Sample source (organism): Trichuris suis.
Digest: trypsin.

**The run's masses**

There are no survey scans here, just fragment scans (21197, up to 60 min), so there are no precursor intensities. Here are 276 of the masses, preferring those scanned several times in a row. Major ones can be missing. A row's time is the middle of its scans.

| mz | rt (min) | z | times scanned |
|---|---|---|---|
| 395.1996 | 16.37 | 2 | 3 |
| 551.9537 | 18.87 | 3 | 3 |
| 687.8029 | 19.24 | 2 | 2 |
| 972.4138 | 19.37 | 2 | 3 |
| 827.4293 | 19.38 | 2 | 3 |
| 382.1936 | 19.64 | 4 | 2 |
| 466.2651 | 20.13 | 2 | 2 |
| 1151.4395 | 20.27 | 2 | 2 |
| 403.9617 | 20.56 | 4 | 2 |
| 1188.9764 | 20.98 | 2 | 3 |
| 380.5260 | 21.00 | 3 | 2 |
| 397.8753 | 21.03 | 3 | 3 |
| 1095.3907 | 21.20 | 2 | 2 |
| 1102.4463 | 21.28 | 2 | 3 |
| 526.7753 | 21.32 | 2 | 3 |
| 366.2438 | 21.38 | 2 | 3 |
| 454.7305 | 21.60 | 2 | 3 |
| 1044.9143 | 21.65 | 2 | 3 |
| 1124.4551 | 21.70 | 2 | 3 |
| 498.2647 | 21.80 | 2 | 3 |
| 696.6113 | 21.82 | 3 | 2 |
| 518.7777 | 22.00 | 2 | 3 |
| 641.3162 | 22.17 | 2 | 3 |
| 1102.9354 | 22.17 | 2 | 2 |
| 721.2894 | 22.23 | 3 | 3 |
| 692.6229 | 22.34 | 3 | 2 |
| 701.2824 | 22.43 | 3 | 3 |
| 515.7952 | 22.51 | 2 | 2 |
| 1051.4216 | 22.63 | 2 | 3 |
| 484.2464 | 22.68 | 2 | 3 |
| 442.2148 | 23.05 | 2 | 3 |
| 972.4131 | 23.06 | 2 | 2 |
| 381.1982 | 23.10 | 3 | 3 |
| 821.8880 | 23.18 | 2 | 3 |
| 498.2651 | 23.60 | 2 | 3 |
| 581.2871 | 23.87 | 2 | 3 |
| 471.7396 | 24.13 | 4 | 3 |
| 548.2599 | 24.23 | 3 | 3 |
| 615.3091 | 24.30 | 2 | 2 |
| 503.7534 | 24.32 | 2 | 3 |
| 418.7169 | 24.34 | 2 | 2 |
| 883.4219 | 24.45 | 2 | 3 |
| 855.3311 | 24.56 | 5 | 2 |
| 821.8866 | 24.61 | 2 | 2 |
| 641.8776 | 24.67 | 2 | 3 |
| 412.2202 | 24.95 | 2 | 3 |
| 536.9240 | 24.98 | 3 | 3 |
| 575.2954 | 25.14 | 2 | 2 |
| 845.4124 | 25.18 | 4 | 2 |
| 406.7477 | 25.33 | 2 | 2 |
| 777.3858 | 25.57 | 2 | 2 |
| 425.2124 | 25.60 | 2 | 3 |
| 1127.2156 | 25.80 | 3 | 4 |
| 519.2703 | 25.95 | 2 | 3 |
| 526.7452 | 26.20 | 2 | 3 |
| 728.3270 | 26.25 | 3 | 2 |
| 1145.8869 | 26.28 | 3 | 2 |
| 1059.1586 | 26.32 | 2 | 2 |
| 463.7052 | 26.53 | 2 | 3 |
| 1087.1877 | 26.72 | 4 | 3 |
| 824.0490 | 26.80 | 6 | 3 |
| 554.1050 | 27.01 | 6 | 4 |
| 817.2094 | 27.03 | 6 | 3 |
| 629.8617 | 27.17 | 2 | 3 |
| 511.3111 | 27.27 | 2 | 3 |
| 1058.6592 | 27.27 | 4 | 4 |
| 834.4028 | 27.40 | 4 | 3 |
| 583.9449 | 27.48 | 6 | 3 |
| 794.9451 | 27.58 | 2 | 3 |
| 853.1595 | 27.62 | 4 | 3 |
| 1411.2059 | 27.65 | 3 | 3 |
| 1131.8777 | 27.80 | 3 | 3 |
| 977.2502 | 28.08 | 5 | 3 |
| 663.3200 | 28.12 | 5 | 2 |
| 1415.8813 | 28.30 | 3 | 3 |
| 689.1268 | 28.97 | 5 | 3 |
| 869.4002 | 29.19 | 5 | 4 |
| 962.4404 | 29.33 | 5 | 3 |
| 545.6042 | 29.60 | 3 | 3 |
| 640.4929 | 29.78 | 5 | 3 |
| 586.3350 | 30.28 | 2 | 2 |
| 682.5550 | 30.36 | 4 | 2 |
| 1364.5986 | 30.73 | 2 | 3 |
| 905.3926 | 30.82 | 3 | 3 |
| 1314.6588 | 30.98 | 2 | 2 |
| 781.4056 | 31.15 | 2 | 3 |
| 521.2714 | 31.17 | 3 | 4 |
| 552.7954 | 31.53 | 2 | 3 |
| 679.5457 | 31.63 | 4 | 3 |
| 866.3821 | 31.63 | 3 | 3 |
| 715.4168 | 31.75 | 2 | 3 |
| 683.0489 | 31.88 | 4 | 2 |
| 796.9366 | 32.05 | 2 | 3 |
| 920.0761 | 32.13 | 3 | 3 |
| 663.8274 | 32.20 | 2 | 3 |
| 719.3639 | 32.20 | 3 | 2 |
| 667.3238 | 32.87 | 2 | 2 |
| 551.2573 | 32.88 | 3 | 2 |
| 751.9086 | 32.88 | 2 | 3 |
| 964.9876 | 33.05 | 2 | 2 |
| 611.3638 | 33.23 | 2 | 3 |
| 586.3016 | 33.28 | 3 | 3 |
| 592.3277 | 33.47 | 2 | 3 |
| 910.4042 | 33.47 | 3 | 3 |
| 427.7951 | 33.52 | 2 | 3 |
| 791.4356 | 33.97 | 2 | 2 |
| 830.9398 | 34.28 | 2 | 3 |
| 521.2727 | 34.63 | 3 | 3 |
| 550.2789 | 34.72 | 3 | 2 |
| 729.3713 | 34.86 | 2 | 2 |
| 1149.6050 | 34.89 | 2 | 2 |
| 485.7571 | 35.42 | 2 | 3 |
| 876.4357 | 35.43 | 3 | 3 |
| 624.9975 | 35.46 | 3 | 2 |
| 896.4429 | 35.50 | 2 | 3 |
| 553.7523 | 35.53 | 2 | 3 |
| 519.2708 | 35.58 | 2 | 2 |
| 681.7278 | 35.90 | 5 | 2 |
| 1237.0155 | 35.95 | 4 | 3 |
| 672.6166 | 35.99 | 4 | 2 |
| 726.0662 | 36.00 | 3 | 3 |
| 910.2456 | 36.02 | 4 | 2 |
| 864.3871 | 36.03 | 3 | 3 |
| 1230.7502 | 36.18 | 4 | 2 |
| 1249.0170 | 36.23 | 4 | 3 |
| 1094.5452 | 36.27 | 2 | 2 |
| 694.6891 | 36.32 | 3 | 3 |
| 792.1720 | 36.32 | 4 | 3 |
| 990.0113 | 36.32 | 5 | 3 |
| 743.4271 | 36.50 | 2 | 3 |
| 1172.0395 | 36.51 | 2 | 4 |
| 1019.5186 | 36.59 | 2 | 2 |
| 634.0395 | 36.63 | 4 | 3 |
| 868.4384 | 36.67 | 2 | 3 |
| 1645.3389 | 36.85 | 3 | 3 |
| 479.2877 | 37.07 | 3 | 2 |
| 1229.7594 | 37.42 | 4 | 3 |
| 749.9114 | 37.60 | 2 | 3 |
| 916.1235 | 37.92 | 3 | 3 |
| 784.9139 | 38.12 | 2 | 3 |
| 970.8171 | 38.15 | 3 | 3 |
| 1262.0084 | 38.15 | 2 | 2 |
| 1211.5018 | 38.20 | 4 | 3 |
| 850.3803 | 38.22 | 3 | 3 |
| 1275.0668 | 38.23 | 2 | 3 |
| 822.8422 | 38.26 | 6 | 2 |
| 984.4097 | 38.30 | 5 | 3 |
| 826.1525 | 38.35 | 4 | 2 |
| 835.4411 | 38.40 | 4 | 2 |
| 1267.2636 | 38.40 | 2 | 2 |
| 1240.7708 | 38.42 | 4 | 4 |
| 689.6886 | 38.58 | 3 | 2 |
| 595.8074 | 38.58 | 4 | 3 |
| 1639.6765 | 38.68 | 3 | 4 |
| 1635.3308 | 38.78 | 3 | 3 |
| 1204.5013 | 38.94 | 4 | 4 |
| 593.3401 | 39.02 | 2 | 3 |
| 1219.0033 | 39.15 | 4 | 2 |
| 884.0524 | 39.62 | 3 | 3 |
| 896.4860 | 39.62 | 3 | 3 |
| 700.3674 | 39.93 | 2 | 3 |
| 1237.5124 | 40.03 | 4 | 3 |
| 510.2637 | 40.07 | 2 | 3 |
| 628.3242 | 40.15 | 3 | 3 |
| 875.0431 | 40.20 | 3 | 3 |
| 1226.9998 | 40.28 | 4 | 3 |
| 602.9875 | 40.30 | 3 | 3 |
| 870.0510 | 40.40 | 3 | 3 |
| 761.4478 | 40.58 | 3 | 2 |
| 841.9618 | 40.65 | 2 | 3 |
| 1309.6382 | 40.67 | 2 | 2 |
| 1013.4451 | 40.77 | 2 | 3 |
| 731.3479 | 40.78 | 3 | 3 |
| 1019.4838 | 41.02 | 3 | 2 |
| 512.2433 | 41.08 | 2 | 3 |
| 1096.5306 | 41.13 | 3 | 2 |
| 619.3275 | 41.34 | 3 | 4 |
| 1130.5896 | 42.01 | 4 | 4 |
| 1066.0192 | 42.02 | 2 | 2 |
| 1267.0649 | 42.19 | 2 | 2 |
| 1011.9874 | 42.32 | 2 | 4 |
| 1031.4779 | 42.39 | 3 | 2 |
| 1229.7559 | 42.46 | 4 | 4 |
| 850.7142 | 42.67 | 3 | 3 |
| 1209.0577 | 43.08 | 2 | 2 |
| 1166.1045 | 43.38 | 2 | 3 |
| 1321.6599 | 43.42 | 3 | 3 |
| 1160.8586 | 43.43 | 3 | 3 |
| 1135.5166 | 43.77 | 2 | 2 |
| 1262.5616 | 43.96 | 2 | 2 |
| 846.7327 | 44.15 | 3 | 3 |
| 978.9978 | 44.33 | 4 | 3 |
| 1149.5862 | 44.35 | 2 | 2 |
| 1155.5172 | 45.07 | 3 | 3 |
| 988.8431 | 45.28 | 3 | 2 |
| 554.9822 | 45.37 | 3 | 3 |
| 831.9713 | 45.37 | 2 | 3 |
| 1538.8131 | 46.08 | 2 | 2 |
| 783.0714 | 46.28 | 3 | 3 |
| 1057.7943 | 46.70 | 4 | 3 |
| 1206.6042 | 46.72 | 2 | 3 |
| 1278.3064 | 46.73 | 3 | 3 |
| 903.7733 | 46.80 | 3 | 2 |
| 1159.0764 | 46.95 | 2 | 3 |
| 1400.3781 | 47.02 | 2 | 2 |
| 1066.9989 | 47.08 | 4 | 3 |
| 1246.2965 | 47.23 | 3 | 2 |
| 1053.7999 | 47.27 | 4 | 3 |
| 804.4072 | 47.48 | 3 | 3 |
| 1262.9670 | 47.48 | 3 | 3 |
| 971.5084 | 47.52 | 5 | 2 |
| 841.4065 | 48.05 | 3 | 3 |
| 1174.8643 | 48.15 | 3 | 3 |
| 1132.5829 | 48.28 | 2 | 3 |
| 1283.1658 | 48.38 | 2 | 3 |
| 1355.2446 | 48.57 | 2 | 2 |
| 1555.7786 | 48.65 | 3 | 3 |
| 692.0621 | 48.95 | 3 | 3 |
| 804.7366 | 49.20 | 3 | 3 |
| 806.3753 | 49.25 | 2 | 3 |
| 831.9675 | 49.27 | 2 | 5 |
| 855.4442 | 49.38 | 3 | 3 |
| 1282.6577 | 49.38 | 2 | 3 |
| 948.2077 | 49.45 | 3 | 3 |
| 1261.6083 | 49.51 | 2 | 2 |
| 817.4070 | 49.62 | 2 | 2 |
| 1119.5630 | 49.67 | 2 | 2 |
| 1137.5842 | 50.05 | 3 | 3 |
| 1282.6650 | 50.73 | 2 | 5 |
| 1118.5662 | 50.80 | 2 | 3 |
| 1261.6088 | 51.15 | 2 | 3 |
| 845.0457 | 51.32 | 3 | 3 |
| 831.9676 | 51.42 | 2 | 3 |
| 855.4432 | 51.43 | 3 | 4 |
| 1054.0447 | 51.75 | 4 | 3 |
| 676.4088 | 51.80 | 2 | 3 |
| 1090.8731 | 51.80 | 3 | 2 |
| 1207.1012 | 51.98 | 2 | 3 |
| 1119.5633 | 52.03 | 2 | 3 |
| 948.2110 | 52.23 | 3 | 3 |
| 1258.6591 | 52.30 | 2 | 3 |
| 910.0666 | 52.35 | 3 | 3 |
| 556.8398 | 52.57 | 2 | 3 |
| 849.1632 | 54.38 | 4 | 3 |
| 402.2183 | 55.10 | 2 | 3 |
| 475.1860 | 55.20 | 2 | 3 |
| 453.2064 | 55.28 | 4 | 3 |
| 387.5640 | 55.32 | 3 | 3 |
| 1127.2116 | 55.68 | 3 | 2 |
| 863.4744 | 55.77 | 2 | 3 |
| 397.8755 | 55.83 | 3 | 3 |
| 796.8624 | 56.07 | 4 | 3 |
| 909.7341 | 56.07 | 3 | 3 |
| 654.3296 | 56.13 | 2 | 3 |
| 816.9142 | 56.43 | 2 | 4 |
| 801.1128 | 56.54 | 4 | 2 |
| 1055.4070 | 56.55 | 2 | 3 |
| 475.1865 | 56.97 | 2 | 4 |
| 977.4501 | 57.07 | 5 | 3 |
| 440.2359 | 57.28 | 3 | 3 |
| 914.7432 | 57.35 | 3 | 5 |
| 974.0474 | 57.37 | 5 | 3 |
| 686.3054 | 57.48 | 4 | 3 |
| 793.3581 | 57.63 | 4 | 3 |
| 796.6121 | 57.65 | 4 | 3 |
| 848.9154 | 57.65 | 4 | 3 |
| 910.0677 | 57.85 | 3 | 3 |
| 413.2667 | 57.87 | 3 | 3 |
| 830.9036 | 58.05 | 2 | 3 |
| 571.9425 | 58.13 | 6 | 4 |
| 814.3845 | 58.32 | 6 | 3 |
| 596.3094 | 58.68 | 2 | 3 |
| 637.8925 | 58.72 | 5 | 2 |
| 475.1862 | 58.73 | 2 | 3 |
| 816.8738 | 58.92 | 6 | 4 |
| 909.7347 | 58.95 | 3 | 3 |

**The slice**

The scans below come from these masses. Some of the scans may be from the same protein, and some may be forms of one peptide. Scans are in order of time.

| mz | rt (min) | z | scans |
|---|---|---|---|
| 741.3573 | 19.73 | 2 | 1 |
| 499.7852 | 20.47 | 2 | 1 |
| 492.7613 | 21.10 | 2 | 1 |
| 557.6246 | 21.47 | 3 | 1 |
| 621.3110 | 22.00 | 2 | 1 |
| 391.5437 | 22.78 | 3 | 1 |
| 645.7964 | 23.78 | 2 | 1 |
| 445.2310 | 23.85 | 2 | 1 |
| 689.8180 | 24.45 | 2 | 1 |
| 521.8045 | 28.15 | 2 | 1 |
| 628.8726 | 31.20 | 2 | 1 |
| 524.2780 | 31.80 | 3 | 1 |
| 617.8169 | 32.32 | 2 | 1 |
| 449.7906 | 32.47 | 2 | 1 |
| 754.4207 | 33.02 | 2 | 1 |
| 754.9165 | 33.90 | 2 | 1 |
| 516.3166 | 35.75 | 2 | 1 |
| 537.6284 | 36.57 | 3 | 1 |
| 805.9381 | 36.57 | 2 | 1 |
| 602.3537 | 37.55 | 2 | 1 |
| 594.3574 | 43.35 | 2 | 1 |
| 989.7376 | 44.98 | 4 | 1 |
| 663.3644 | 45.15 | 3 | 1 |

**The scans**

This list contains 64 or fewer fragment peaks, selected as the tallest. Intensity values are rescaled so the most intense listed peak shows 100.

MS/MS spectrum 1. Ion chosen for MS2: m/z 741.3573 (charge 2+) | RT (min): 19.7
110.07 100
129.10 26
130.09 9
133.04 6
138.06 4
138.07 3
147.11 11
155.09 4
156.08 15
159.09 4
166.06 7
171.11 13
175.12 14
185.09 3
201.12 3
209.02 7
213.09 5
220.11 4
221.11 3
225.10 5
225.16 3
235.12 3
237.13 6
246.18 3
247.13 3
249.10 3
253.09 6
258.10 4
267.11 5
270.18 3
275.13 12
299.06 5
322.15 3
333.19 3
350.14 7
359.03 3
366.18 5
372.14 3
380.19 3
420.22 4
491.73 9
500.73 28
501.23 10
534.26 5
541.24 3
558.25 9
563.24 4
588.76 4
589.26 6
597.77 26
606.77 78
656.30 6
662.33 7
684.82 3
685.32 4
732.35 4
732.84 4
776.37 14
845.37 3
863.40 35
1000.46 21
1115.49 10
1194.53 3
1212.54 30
Plausible peptides:
1. IGVPDHSNQNSASR, 99%
Fragment ions:
175.12,y1
333.19,y3
420.22,y4
534.26,y5
662.33,y6
776.37,y7
863.40,y8
1000.46,y9
500.73,y9 2+
1115.49,y10
558.25,y10 2+
1212.54,y11
606.77,y11 2+
684.82,y13 2+
171.11,b2
270.18,b3
491.73,y9-H2O 2+
1194.53,y11-H2O
597.77,y11-H2O 2+
732.35,parent-H2O 2+
732.84,parent-NH3 2+
185.09,int(PD-CO)
213.09,int(PD)
225.10,int(HS)
253.09,int(DH)
350.14,int(PDH)
110.07,immonium H
685.32,y13 2+ M+1

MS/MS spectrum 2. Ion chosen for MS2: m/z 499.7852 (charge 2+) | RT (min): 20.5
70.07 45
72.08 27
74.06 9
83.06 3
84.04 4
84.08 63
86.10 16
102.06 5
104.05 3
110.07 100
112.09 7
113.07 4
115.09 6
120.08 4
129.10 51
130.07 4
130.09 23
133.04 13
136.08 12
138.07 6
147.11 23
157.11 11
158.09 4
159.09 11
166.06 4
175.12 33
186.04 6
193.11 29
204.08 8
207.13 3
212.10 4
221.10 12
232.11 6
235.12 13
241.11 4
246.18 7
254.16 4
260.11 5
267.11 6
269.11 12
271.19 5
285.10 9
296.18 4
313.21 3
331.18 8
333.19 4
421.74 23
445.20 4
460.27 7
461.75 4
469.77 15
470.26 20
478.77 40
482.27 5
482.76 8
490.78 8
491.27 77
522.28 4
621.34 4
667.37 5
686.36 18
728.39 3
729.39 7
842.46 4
Plausible peptides:
1. RRPEVWR, 95%
Fragment ions:
175.12,y1
460.27,y3
686.36,y5
842.46,y6
421.74,y6 2+
313.21,b2
157.11,y1-H2O
158.09,y1-NH3
296.18,b2-NH3
522.28,b4-NH3
621.34,b5-NH3
490.78,parent-H2O 2+
491.27,parent-NH3 2+
70.07,immonium P
72.08,immonium V
84.04,immonium E-H2O
102.06,immonium E
112.09,immonium R-NH3
159.09,immonium W

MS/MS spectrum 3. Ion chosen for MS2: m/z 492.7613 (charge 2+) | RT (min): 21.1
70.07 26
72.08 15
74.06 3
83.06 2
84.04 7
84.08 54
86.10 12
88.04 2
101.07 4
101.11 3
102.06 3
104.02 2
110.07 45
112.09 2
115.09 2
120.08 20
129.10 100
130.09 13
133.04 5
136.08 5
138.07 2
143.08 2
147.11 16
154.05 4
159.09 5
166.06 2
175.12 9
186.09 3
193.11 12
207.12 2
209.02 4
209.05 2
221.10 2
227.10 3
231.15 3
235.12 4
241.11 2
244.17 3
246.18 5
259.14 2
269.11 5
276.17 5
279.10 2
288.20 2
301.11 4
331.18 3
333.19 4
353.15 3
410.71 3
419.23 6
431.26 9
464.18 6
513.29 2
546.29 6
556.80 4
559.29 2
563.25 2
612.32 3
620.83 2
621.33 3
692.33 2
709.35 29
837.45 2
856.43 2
Plausible peptides:
1. FKYDGQVK, 95%
Fragment ions:
147.11,y1
246.18,y2
431.26,y4
546.29,y5
709.35,y6
837.45,y7
419.23,y7 2+
276.17,b2
129.10,y1-H2O
130.09,y1-NH3
410.71,y7-NH3 2+
259.14,b2-NH3
301.11,int(DGQ)
464.18,int(YDGQ)
72.08,immonium V
84.04,immonium Q-NH3
84.08,immonium K-NH3
88.04,immonium D
101.07,immonium Q
101.11,immonium K
120.08,immonium F
136.08,immonium Y

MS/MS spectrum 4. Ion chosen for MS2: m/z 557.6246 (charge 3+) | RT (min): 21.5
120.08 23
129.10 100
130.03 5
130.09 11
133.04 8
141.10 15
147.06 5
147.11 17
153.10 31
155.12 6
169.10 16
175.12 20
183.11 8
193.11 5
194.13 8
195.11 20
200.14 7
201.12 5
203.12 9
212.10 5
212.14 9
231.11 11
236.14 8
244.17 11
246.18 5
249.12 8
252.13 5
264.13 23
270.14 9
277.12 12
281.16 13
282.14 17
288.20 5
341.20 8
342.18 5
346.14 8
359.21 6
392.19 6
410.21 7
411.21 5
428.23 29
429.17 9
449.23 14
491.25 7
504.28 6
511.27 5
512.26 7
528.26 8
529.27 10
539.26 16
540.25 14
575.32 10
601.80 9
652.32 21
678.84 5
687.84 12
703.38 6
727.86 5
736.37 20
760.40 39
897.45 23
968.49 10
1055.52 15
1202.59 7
Plausible peptides:
1. KAPATFSAHGQASIER, 99%
Fragment ions:
175.12,y1
504.28,y4
575.32,y5
760.40,y7
897.45,y8
449.23,y8 2+
1055.52,y10
528.26,y10 2+
1202.59,y11
601.80,y11 2+
652.32,y12 2+
687.84,y13 2+
736.37,y14 2+
491.25,y14 3+
200.14,b2
703.38,b7
968.49,b10
678.84,y13-H2O 2+
727.86,y14-NH3 2+
183.11,b2-NH3
252.13,int(PAT-H2O)
270.14,int(PAT)
120.08,immonium F

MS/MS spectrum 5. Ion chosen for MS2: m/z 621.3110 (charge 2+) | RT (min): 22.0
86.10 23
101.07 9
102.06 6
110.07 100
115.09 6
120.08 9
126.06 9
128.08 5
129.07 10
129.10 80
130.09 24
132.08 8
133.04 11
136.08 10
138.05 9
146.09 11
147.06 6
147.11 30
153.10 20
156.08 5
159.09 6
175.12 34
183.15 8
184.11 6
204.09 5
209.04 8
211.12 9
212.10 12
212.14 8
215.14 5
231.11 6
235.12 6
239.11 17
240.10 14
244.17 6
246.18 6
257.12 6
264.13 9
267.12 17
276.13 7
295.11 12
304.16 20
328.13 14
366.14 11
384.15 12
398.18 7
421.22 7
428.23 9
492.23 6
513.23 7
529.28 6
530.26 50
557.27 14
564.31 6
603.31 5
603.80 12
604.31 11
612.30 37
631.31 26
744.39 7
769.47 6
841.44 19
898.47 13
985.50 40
Plausible peptides:
1. QQSGPLTPEER, 99%
Fragment ions:
175.12,y1
304.16,y2
530.26,y4
631.31,y5
744.39,y6
841.44,y7
421.22,y7 2+
898.47,y8
985.50,y9
557.27,y10 2+
257.12,b2
513.23,y4-NH3
239.11,b2-H2O
240.10,b2-NH3
384.15,b4-NH3
101.07,a1
612.30,parent-H2O 2+
86.10,immonium L/I
102.06,immonium E

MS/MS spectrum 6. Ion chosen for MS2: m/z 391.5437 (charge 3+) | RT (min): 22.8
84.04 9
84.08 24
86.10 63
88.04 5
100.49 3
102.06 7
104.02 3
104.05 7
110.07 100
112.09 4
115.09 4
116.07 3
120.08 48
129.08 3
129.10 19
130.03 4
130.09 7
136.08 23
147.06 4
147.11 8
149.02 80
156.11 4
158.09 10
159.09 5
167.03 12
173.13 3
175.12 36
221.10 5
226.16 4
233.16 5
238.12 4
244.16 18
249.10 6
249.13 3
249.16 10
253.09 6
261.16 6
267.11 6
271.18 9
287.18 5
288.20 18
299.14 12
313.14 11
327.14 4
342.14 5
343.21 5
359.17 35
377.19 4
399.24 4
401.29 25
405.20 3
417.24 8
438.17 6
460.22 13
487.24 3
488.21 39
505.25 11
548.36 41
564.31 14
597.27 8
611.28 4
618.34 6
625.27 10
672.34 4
Plausible peptides:
1. RSDEHFIIR, 99%
Fragment ions:
175.12,y1
288.20,y2
401.29,y3
548.36,y4
343.21,y5 2+
359.17,b3
488.21,b4
625.27,b5
313.14,b5 2+
158.09,y1-NH3
271.18,y2-NH3
342.14,b3-NH3
460.22,a4
597.27,a5
233.16,int(FI-CO)
249.10,int(EH-H2O)
261.16,int(FI)
267.11,int(EH)
84.04,immonium E-H2O
86.10,immonium L/I
88.04,immonium D
102.06,immonium E
110.07,immonium H
112.09,immonium R-NH3
120.08,immonium F

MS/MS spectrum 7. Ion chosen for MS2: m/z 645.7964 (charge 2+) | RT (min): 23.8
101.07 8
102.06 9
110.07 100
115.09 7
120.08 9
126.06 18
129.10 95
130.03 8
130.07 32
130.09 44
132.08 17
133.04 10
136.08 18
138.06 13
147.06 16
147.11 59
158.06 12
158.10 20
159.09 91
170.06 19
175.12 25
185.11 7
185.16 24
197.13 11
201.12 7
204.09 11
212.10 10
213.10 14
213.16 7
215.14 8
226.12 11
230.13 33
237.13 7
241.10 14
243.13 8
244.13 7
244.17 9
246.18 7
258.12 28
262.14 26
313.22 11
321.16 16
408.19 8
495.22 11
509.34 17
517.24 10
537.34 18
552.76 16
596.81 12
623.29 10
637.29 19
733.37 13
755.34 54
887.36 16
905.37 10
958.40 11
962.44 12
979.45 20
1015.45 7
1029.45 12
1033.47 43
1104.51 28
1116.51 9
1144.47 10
Plausible peptides:
1. WAANDRWEDK, 99%
Fragment ions:
147.11,y1
262.14,y2
733.37,y5
962.44,y7
1033.47,y8
517.24,y8 2+
1104.51,y9
552.76,y9 2+
258.12,b2
1029.45,b8
129.10,y1-H2O
130.09,y1-NH3
244.13,y2-H2O
1015.45,y8-H2O
230.13,a2
637.29,parent-NH3 2+
102.06,immonium E
159.09,immonium W

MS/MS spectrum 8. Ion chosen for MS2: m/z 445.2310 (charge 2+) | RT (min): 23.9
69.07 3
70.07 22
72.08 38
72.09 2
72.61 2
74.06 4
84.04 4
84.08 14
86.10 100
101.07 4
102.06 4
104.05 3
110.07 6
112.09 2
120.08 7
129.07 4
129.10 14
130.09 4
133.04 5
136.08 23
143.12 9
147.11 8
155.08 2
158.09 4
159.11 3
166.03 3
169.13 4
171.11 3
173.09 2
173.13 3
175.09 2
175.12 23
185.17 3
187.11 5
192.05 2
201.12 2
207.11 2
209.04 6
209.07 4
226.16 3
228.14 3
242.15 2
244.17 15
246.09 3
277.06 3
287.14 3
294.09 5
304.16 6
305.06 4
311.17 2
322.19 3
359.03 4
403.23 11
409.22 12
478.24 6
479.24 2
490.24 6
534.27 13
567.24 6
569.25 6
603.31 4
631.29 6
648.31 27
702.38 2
Plausible peptides:
1. AGINMVER, 99%
Fragment ions:
175.12,y1
304.16,y2
403.23,y3
534.27,y4
648.31,y5
129.07,b2
242.15,b3
158.09,y1-NH3
287.14,y2-NH3
631.29,y5-NH3
101.07,a2
143.12,int(GI-CO)
171.11,int(GI)
228.14,int(IN)
246.09,int(NM)
72.08,immonium V
84.04,immonium E-H2O
86.10,immonium L/I
102.06,immonium E
104.05,immonium M
112.09,immonium R-NH3

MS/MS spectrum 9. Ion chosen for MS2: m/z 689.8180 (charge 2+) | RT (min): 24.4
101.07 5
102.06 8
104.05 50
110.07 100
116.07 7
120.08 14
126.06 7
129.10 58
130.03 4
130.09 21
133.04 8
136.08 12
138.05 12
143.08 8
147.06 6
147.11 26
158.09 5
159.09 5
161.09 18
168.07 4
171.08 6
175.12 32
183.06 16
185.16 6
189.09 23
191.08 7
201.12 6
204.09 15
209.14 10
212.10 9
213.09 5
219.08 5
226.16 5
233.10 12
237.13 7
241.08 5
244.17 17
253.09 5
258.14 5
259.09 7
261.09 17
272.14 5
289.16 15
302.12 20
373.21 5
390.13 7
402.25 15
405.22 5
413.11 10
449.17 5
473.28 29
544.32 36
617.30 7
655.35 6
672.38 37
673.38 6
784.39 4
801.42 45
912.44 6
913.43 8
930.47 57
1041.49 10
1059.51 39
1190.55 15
Plausible peptides:
1. TSMEEEQAALNR, 99%
Fragment ions:
175.12,y1
289.16,y2
402.25,y3
473.28,y4
544.32,y5
672.38,y6
801.42,y7
930.47,y8
1059.51,y9
1190.55,y10
189.09,b2
449.17,b4
158.09,y1-NH3
272.14,y2-NH3
655.35,y6-NH3
913.43,y8-NH3
1041.49,y9-H2O
171.08,b2-H2O
302.12,b3-H2O
161.09,a2
143.08,int(AA)
191.08,int(SM-CO)
219.08,int(SM)
233.10,int(ME-CO)
241.08,int(EE-H2O)
259.09,int(EE)
261.09,int(ME)
390.13,int(MEE)
101.07,immonium Q
102.06,immonium E
104.05,immonium M

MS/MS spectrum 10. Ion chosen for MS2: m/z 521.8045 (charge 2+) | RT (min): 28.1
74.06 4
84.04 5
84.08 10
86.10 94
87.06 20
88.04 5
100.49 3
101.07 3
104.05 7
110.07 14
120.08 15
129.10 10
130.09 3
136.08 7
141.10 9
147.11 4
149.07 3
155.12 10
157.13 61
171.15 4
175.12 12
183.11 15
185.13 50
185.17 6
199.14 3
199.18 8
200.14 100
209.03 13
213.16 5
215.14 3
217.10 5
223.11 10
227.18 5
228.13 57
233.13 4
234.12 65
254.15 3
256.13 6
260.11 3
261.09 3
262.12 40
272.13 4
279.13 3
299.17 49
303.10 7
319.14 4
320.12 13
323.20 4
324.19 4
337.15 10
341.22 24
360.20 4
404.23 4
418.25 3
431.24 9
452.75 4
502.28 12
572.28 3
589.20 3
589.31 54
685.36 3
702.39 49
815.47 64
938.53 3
Plausible peptides:
1. NILLSAAANR, 99%
Fragment ions:
175.12,y1
360.20,y3
431.24,y4
502.28,y5
589.31,y6
702.39,y7
815.47,y8
228.13,b2
341.22,b3
272.13,y2-NH3
572.28,y6-NH3
685.36,y7-NH3
323.20,b3-H2O
324.19,b3-NH3
87.06,a1
200.14,a2
199.18,int(IL-CO)
227.18,int(IL)
86.10,immonium L/I

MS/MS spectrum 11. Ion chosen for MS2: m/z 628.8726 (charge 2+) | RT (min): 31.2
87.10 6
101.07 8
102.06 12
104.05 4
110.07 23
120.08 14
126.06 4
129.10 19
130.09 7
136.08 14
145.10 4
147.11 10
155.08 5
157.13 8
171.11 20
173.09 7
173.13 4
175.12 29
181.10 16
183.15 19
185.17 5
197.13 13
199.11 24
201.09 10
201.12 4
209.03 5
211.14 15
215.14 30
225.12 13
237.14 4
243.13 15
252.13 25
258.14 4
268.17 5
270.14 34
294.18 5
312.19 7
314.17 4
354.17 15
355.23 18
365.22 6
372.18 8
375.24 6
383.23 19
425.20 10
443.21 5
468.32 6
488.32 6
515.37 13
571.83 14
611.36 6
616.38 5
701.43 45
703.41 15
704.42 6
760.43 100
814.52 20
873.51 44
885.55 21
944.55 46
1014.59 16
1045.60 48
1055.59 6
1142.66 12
Plausible peptides:
1. IPTAIGSQLSIR at M+1, 99%
Fragment ions:
175.12,y1
375.24,y3
488.32,y4
616.38,y5
703.41,y6
760.43,y7
873.51,y8
944.55,y9
1045.60,y10
1142.66,y11
571.83,y11 2+
211.14,b2
312.19,b3
383.23,b4
294.18,b3-H2O
365.22,b4-H2O
183.15,a2
355.23,a4
145.10,int(TA-CO)
155.08,int(TA-H2O)
171.11,int(IG)
173.09,int(TA)
173.13,int(LS-CO)
181.10,int(PT-H2O)
199.11,int(PT)
201.12,int(LS)
252.13,int(PTA-H2O)
258.14,int(IGS)
270.14,int(PTA)
101.07,immonium Q

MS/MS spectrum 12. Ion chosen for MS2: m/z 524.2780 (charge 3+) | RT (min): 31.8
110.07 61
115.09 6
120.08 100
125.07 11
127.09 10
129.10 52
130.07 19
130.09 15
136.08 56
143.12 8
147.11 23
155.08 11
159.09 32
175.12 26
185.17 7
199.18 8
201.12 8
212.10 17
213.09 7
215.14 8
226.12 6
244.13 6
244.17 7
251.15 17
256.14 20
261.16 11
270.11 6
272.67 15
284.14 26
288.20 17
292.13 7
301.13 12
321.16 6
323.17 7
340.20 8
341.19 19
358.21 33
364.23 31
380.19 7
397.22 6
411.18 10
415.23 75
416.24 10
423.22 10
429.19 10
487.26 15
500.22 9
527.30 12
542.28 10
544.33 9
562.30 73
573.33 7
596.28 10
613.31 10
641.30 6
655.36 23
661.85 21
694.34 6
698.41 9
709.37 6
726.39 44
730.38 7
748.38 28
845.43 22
Plausible peptides:
1. LLHYQAPWFGPNK, 99%
Fragment ions:
147.11,y1
261.16,y2
358.21,y3
415.23,y4
562.30,y5
748.38,y6
845.43,y7
423.22,y7 2+
364.23,b3
527.30,b4
655.36,b5
726.39,b6
129.10,y1-H2O
130.09,y1-NH3
244.13,y2-NH3
340.20,y3-H2O
341.19,y3-NH3
397.22,y4-H2O
709.37,b6-NH3
199.18,a2
127.09,int(GP-CO)
155.08,int(GP)
212.10,int(PN)
251.15,int(LH)
256.14,int(PW-CO)
284.14,int(PW)
292.13,int(YQ)
301.13,int(HY)
429.19,int(HYQ)
500.22,int(HYQA)
110.07,immonium H
120.08,immonium F
136.08,immonium Y
159.09,immonium W

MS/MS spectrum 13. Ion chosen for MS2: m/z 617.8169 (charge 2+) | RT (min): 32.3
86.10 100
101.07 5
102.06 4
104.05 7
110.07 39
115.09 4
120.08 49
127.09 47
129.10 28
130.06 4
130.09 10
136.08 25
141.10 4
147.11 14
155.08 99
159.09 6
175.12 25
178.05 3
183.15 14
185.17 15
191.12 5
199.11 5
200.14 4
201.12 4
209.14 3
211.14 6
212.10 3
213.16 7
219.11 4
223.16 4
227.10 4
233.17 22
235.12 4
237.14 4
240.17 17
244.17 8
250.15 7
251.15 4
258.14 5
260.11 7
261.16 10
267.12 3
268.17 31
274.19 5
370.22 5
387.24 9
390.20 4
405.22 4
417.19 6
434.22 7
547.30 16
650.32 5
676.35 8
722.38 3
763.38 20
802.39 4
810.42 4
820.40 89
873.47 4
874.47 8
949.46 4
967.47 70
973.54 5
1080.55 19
Plausible peptides:
1. GPLFGSEIC(+57.02)VR, 99%
Fragment ions:
175.12,y1
274.19,y2
434.22,y3
547.30,y4
676.35,y5
763.38,y6
820.40,y7
967.47,y8
1080.55,y9
155.08,b2
268.17,b3
417.19,y3-NH3
802.39,y7-H2O
949.46,y8-H2O
250.15,b3-H2O
127.09,a2
240.17,a3
183.15,int(PL-CO)
211.14,int(PL)
233.17,int(LF-CO)
260.11,int(C(+57.02)V)
261.16,int(LF)
86.10,immonium L/I
102.06,immonium E
120.08,immonium F

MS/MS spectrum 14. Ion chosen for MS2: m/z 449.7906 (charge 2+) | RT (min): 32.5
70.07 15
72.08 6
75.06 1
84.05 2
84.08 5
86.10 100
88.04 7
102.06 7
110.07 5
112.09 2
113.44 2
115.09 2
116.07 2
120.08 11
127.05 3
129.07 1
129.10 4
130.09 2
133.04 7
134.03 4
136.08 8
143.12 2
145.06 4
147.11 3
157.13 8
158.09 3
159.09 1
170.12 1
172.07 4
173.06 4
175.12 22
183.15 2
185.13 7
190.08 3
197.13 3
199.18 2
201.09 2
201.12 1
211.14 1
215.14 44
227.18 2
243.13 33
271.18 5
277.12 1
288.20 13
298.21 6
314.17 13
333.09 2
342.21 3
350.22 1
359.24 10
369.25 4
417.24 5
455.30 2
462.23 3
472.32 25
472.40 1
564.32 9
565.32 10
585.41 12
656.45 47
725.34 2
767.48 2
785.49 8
Plausible peptides:
1. LEAILALR, 99%
Fragment ions:
175.12,y1
288.20,y2
359.24,y3
472.32,y4
585.41,y5
656.45,y6
785.49,y7
243.13,b2
314.17,b3
158.09,y1-NH3
271.18,y2-NH3
342.21,y3-NH3
455.30,y4-NH3
767.48,y7-H2O
215.14,a2
157.13,int(AI-CO)
185.13,int(AI)
199.18,int(IL-CO)
201.09,int(EA)
227.18,int(IL)
298.21,int(AIL)
369.25,int(AILA)
84.05,immonium E-H2O
86.10,immonium L/I
102.06,immonium E
112.09,immonium R-NH3

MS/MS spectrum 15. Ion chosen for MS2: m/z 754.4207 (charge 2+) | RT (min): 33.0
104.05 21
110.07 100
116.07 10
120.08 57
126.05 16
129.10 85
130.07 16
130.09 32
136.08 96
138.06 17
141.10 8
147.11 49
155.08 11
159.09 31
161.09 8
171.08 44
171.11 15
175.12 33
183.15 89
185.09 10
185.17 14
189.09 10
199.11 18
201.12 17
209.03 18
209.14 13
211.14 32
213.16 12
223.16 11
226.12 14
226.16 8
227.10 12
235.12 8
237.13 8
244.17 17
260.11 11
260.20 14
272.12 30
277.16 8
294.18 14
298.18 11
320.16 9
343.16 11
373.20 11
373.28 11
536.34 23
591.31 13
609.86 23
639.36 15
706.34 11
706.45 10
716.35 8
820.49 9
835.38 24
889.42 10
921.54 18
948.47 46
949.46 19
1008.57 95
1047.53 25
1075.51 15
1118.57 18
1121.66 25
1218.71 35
Plausible peptides:
1. STTPISTNGIYLIK, 99%
Fragment ions:
147.11,y1
260.20,y2
373.28,y3
536.34,y4
706.45,y6
820.49,y7
921.54,y8
1008.57,y9
1121.66,y10
1218.71,y11
609.86,y11 2+
189.09,b2
129.10,y1-H2O
130.09,y1-NH3
171.08,b2-H2O
272.12,b3-H2O
161.09,a2
298.18,int(PIS)
136.08,immonium Y

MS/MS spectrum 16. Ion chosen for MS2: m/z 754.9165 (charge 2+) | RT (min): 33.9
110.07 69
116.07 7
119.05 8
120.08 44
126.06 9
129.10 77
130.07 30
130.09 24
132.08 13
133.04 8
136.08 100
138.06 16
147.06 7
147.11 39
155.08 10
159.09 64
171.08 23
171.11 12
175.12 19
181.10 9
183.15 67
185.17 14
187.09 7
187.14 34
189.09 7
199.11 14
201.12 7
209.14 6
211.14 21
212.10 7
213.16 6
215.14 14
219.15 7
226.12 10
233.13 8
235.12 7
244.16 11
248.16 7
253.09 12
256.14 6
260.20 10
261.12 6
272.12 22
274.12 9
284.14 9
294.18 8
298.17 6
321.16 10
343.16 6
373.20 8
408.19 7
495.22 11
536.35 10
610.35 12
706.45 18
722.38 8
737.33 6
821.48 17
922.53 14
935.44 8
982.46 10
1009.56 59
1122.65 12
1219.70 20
Compared with scan 15, the neutral mass is about 0.99 Da heavier. The peaks in common include that scan's b2, y1, y2, y4 and y6. Moved by the same mass: that scan's y7 to 821.48, y8 to 922.53, y9 to 1009.56, y10 to 1122.65, y11 to 1219.70.
Plausible peptides:
1. STTPISTN(+0.98)GIYLIK, 99%
Fragment ions:
147.11,y1
260.20,y2
536.35,y4
706.45,y6
821.48,y7
922.53,y8
1009.56,y9
1122.65,y10
1219.70,y11
610.35,y11 2+
189.09,b2
129.10,y1-H2O
130.09,y1-NH3
171.08,b2-H2O
272.12,b3-H2O
136.08,immonium Y

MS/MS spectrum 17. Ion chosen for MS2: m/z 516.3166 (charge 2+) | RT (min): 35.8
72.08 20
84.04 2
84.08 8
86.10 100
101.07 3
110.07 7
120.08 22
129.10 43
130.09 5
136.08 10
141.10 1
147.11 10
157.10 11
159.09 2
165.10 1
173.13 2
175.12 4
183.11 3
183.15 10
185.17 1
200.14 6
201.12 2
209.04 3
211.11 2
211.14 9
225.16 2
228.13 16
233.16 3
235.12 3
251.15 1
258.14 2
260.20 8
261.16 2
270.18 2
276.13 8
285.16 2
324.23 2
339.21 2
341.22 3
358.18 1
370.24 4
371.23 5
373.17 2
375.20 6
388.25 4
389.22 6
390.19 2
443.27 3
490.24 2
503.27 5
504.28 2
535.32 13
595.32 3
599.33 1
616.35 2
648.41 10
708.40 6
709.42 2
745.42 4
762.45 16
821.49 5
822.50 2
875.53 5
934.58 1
Plausible peptides:
1. GVINLFQIK, 99%
Fragment ions:
147.11,y1
260.20,y2
388.25,y3
535.32,y4
648.41,y5
762.45,y6
875.53,y7
157.10,b2
270.18,b3
130.09,y1-NH3
370.24,y3-H2O
371.23,y3-NH3
745.42,y6-NH3
129.10,a2
200.14,int(IN-CO)
228.13,int(IN)
233.16,int(LF-CO)
261.16,int(LF)
276.13,int(FQ)
341.22,int(INL)
375.20,int(NLF)
389.22,int(LFQ)
72.08,immonium V
84.04,immonium Q-NH3
84.08,immonium K-NH3
86.10,immonium L/I
101.07,immonium Q
120.08,immonium F

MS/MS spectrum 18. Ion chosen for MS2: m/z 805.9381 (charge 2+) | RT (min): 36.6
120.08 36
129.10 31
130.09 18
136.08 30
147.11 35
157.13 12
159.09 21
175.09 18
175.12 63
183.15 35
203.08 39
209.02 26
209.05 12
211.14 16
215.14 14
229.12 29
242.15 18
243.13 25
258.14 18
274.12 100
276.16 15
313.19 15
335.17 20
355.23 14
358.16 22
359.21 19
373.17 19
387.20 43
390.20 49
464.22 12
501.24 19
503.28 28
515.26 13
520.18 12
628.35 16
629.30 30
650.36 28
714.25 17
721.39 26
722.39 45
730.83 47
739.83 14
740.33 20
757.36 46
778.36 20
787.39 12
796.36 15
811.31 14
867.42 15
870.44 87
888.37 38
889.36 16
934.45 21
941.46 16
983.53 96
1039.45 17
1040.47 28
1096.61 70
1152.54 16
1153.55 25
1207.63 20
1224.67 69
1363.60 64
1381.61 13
Plausible peptides:
1. MAAIQLLLQQNPDR, 99%
Fragment ions:
175.12,y1
501.24,y4
629.30,y5
757.36,y6
870.44,y7
983.53,y8
1096.61,y9
203.08,b2
274.12,b3
387.20,b4
515.26,b5
628.35,b6
1224.67,b11
740.33,y6-NH3
175.09,a2
359.21,a4
242.15,int(IQ)
313.19,int(AIQ)
355.23,int(IQL)

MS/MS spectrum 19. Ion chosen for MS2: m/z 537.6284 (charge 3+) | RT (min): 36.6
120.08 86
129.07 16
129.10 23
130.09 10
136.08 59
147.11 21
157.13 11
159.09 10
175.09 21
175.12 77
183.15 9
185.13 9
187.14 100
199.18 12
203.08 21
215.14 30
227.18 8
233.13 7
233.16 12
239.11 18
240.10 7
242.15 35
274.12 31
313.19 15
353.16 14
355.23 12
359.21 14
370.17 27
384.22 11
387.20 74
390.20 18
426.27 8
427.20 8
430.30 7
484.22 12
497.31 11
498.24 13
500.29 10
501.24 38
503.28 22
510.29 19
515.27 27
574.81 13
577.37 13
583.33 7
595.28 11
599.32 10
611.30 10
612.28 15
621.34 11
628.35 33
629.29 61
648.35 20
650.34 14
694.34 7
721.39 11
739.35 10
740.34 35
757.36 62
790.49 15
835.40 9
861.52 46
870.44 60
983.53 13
Same neutral mass as scan 18, at another charge and at about the same time. The peaks in common include scan 18's b5, b6, y1, y4, y5, y6, y7 and y8.
Plausible peptides:
1. MAAIQLLLQQNPDR, 99%
Fragment ions:
175.12,y1
501.24,y4
629.29,y5
757.36,y6
870.44,y7
983.53,y8
203.08,b2
274.12,b3
515.27,b5
628.35,b6
370.17,y3-NH3
484.22,y4-NH3
612.28,y5-NH3
739.35,y6-H2O
740.34,y6-NH3
498.24,b5-NH3
175.09,a2
157.13,int(AI-CO)
185.13,int(AI)
199.18,int(LL-CO)
227.18,int(LL)
242.15,int(IQ)
313.19,int(AIQ)
355.23,int(IQL)
384.22,int(AAIQ)
426.27,int(AIQL)
Another precursor seems to contribute: TLANVFALVK, charge 2, m/z 538.33; its peaks: y1 147.11, b2 215.14, y4 430.30, y5 577.37, y7 790.49, y8 861.52

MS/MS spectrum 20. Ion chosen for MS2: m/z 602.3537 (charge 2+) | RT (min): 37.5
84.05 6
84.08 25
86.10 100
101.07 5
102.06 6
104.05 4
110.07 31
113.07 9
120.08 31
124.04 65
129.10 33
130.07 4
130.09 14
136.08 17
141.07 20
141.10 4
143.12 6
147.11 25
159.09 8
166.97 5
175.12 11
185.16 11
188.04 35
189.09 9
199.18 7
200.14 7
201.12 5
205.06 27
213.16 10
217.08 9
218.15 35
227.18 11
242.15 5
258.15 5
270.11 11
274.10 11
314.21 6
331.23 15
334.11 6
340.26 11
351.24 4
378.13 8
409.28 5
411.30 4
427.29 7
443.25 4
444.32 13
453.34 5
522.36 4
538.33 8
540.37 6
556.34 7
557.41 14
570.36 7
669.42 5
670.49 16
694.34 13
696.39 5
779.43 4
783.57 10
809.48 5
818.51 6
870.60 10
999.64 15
Plausible peptides:
1. GM(+15.99)ESLLLLIAK, 99%
Fragment ions:
147.11,y1
218.15,y2
331.23,y3
444.32,y4
557.41,y5
670.49,y6
783.57,y7
870.60,y8
999.64,y9
205.06,b2
334.11,b3
129.10,y1-H2O
130.09,y1-NH3
200.14,y2-H2O
201.12,y2-NH3
314.21,y3-NH3
427.29,y4-NH3
540.37,y5-NH3
141.07,b2-CH4SO
270.11,b3-CH4SO
696.39,b7-CH4SO
809.48,b8-CH4SO
570.36,parent-CH4SO 2+
340.26,int(LLL)
411.30,int(LLIA)
443.25,int(ESLL)
453.34,int(LLLL)
84.05,immonium E-H2O
84.08,immonium K-NH3
86.10,immonium L/I
102.06,immonium E
104.05,immonium M

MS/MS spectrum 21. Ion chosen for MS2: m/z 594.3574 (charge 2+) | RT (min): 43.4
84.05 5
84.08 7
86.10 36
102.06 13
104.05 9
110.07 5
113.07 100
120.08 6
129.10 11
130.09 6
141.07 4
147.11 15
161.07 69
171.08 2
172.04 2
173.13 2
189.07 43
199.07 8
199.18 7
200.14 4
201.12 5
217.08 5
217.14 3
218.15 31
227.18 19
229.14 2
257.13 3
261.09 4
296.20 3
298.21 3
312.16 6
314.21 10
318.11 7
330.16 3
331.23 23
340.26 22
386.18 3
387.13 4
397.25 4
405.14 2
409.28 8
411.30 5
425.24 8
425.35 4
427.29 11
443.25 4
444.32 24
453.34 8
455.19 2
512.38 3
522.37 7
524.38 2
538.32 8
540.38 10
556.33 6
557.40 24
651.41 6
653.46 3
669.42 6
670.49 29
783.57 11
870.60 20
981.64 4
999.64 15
Against scan 20, this peptide measures about 15.99 Da lighter. Recurring here: scan 20's y2, y3, y4, y5, y6, y7, y8 and y9. Moved by the same mass: that scan's b2 to 189.07, b3 to 318.11.
Plausible peptides:
1. GMESLLLLIAK, 99%
Fragment ions:
147.11,y1
218.15,y2
331.23,y3
444.32,y4
557.40,y5
670.49,y6
783.57,y7
870.60,y8
999.64,y9
189.07,b2
318.11,b3
405.14,b4
129.10,y1-H2O
130.09,y1-NH3
200.14,y2-H2O
201.12,y2-NH3
314.21,y3-NH3
427.29,y4-NH3
540.38,y5-NH3
653.46,y6-NH3
981.64,y9-H2O
387.13,b4-H2O
161.07,a2
199.07,int(ES-H2O)
199.18,int(LL-CO)
217.08,int(ES)
227.18,int(LL)
261.09,int(ME)
298.21,int(LIA)
312.16,int(ESL-H2O)
330.16,int(ESL)
340.26,int(LLL)
411.30,int(LLIA)
443.25,int(ESLL)
453.34,int(LLLL)
84.05,immonium E-H2O
84.08,immonium K-NH3
86.10,immonium L/I
102.06,immonium E
104.05,immonium M

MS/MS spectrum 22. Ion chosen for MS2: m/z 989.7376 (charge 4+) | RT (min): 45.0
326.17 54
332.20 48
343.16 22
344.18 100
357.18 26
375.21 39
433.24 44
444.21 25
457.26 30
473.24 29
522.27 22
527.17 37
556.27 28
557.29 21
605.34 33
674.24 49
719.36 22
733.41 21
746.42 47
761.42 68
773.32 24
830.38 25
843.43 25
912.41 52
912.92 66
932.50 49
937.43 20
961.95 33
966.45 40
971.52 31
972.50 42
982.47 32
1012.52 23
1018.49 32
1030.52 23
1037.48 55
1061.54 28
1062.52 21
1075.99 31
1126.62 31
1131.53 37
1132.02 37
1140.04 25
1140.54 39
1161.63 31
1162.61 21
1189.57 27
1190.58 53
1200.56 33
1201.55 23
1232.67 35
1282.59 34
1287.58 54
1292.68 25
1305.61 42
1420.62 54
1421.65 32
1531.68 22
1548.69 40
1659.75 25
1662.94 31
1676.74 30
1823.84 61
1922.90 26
Plausible peptides:
1. TLELPVEFTYAEGQVQDLVFQQDDEEWSENLKR, 90%
Fragment ions:
746.42,y6
932.50,y7
1061.54,y8
1190.58,y9
1305.61,y10
1420.62,y11
1548.69,y12
1676.74,y13
1823.84,y14
912.41,y14 2+
1922.90,y15
961.95,y15 2+
1018.49,y16 2+
1075.99,y17 2+
1140.04,y18 2+
1189.57,y19 2+
344.18,b3
457.26,b4
522.27,y8-H2O 2+
1287.58,y10-H2O
1531.68,y12-NH3
1659.75,y13-NH3
830.38,y13-NH3 2+
1131.53,y18-NH3 2+
326.17,b3-H2O
1012.52,b9-H2O
343.16,int(VQD)
357.18,int(QDL)
444.21,int(SENL)
473.24,int(PVEF)
912.92,y14 2+ M+1
1140.54,y18 2+ M+1

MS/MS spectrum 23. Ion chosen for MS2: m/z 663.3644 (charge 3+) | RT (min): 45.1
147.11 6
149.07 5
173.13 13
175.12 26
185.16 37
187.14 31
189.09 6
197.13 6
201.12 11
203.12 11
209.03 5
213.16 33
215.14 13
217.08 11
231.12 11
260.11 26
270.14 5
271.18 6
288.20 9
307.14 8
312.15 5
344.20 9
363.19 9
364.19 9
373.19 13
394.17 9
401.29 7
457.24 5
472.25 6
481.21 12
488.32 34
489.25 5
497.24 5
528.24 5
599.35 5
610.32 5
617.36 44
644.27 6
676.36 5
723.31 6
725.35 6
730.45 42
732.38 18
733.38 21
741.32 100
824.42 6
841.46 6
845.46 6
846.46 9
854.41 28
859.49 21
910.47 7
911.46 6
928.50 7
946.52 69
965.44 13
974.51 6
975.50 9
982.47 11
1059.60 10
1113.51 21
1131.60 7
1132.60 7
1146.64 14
Plausible peptides:
1. TLGNAGLDVSISELESIIR at M+1, 90%
2. TLGN(+0.98)AGLDVSISELESIIR, 5%
The extra dalton could be deamidation or an isotope peak.
Fragment ions (first sequence):
175.12,y1
288.20,y2
401.29,y3
488.32,y4
617.36,y5
730.45,y6
859.49,y7
946.52,y8
1059.60,y9
1146.64,y10
215.14,b2
457.24,b5
271.18,y2-NH3
599.35,y5-H2O
197.13,b2-H2O
497.24,b6-NH3
610.32,b7-NH3
725.35,b8-NH3
824.42,b9-NH3
910.47,b10-H2O
187.14,a2
173.13,int(SI-CO)
189.09,int(SE-CO)
201.12,int(SI)
217.08,int(SE)

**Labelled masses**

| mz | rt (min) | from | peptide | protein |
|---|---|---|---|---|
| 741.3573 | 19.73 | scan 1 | IGVPDHSNQNSASR | von Willebrand factor type D domain protein (A0A085NQ85) |
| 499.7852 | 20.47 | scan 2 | RRPEVWR | von Willebrand factor type D domain protein (A0A085NQ85) |
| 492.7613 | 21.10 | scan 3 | FKYDGQVK | von Willebrand factor type D domain protein (A0A085NQ85) |
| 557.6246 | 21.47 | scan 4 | KAPATFSAHGQASIER | von Willebrand factor type D domain protein (A0A085NQ85) |
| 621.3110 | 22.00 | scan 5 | QQSGPLTPEER | von Willebrand factor type D domain protein (A0A085NQ85) |
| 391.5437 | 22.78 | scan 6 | RSDEHFIIR | von Willebrand factor type D domain protein (A0A085NQ85) |
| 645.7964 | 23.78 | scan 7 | WAANDRWEDK | von Willebrand factor type D domain protein (A0A085NQ85) |
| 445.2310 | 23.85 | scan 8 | AGINMVER | von Willebrand factor type D domain protein (A0A085NQ85) |
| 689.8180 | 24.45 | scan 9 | TSMEEEQAALNR | von Willebrand factor type D domain protein (A0A085NQ85) |
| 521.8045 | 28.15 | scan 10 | NILLSAAANR | von Willebrand factor type D domain protein (A0A085NQ85) |
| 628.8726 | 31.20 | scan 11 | IPTAIGSQLSIR at M+1 | von Willebrand factor type D domain protein (A0A085NQ85) |
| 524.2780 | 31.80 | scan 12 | LLHYQAPWFGPNK | von Willebrand factor type D domain protein (A0A085NQ85) |
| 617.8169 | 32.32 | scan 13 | GPLFGSEIC(+57.02)VR | von Willebrand factor type D domain protein (A0A085NQ85) |
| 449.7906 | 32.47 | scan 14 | LEAILALR | von Willebrand factor type D domain protein (A0A085NQ85) |
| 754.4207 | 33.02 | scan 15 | STTPISTNGIYLIK | von Willebrand factor type D domain protein (A0A085NQ85) |
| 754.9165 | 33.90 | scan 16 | STTPISTN(+0.98)GIYLIK | von Willebrand factor type D domain protein (A0A085NQ85) |
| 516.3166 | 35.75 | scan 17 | GVINLFQIK | von Willebrand factor type D domain protein (A0A085NQ85) |
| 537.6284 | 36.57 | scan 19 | MAAIQLLLQQNPDR | von Willebrand factor type D domain protein (A0A085NQ85) |
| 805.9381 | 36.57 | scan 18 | MAAIQLLLQQNPDR | von Willebrand factor type D domain protein (A0A085NQ85) |
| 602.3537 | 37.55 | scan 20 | GM(+15.99)ESLLLLIAK | von Willebrand factor type D domain protein (A0A085NQ85) |
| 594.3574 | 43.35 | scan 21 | GMESLLLLIAK | von Willebrand factor type D domain protein (A0A085NQ85) |
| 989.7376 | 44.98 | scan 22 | TLELPVEFTYAEGQVQDLVFQQDDEEWSENLKR | von Willebrand factor type D domain protein (A0A085NQ85) |
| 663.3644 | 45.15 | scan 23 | TLGNAGLDVSISELESIIR at M+1 | von Willebrand factor type D domain protein (A0A085NQ85) |

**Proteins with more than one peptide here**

- Scans 1, 2, 3, 4, 5, 6, 7, 8, 9, 10, 11, 12, 13, 14, 15, 16, 17, 18, 19, 20, 21, 22 and 23: 20 peptides of von Willebrand factor type D domain protein (M514_05347, A0A085NQ85). These scans cover residues 50-71, 81-89, 126-167, 174-185, 242-248, 434-444, 578-587, 593-611, 623-630, 642-651, 659-672, 769-776, 872-882, 906-917, 919-934, 958-971, 1050-1060 and 1073-1085 of its 1748 residues.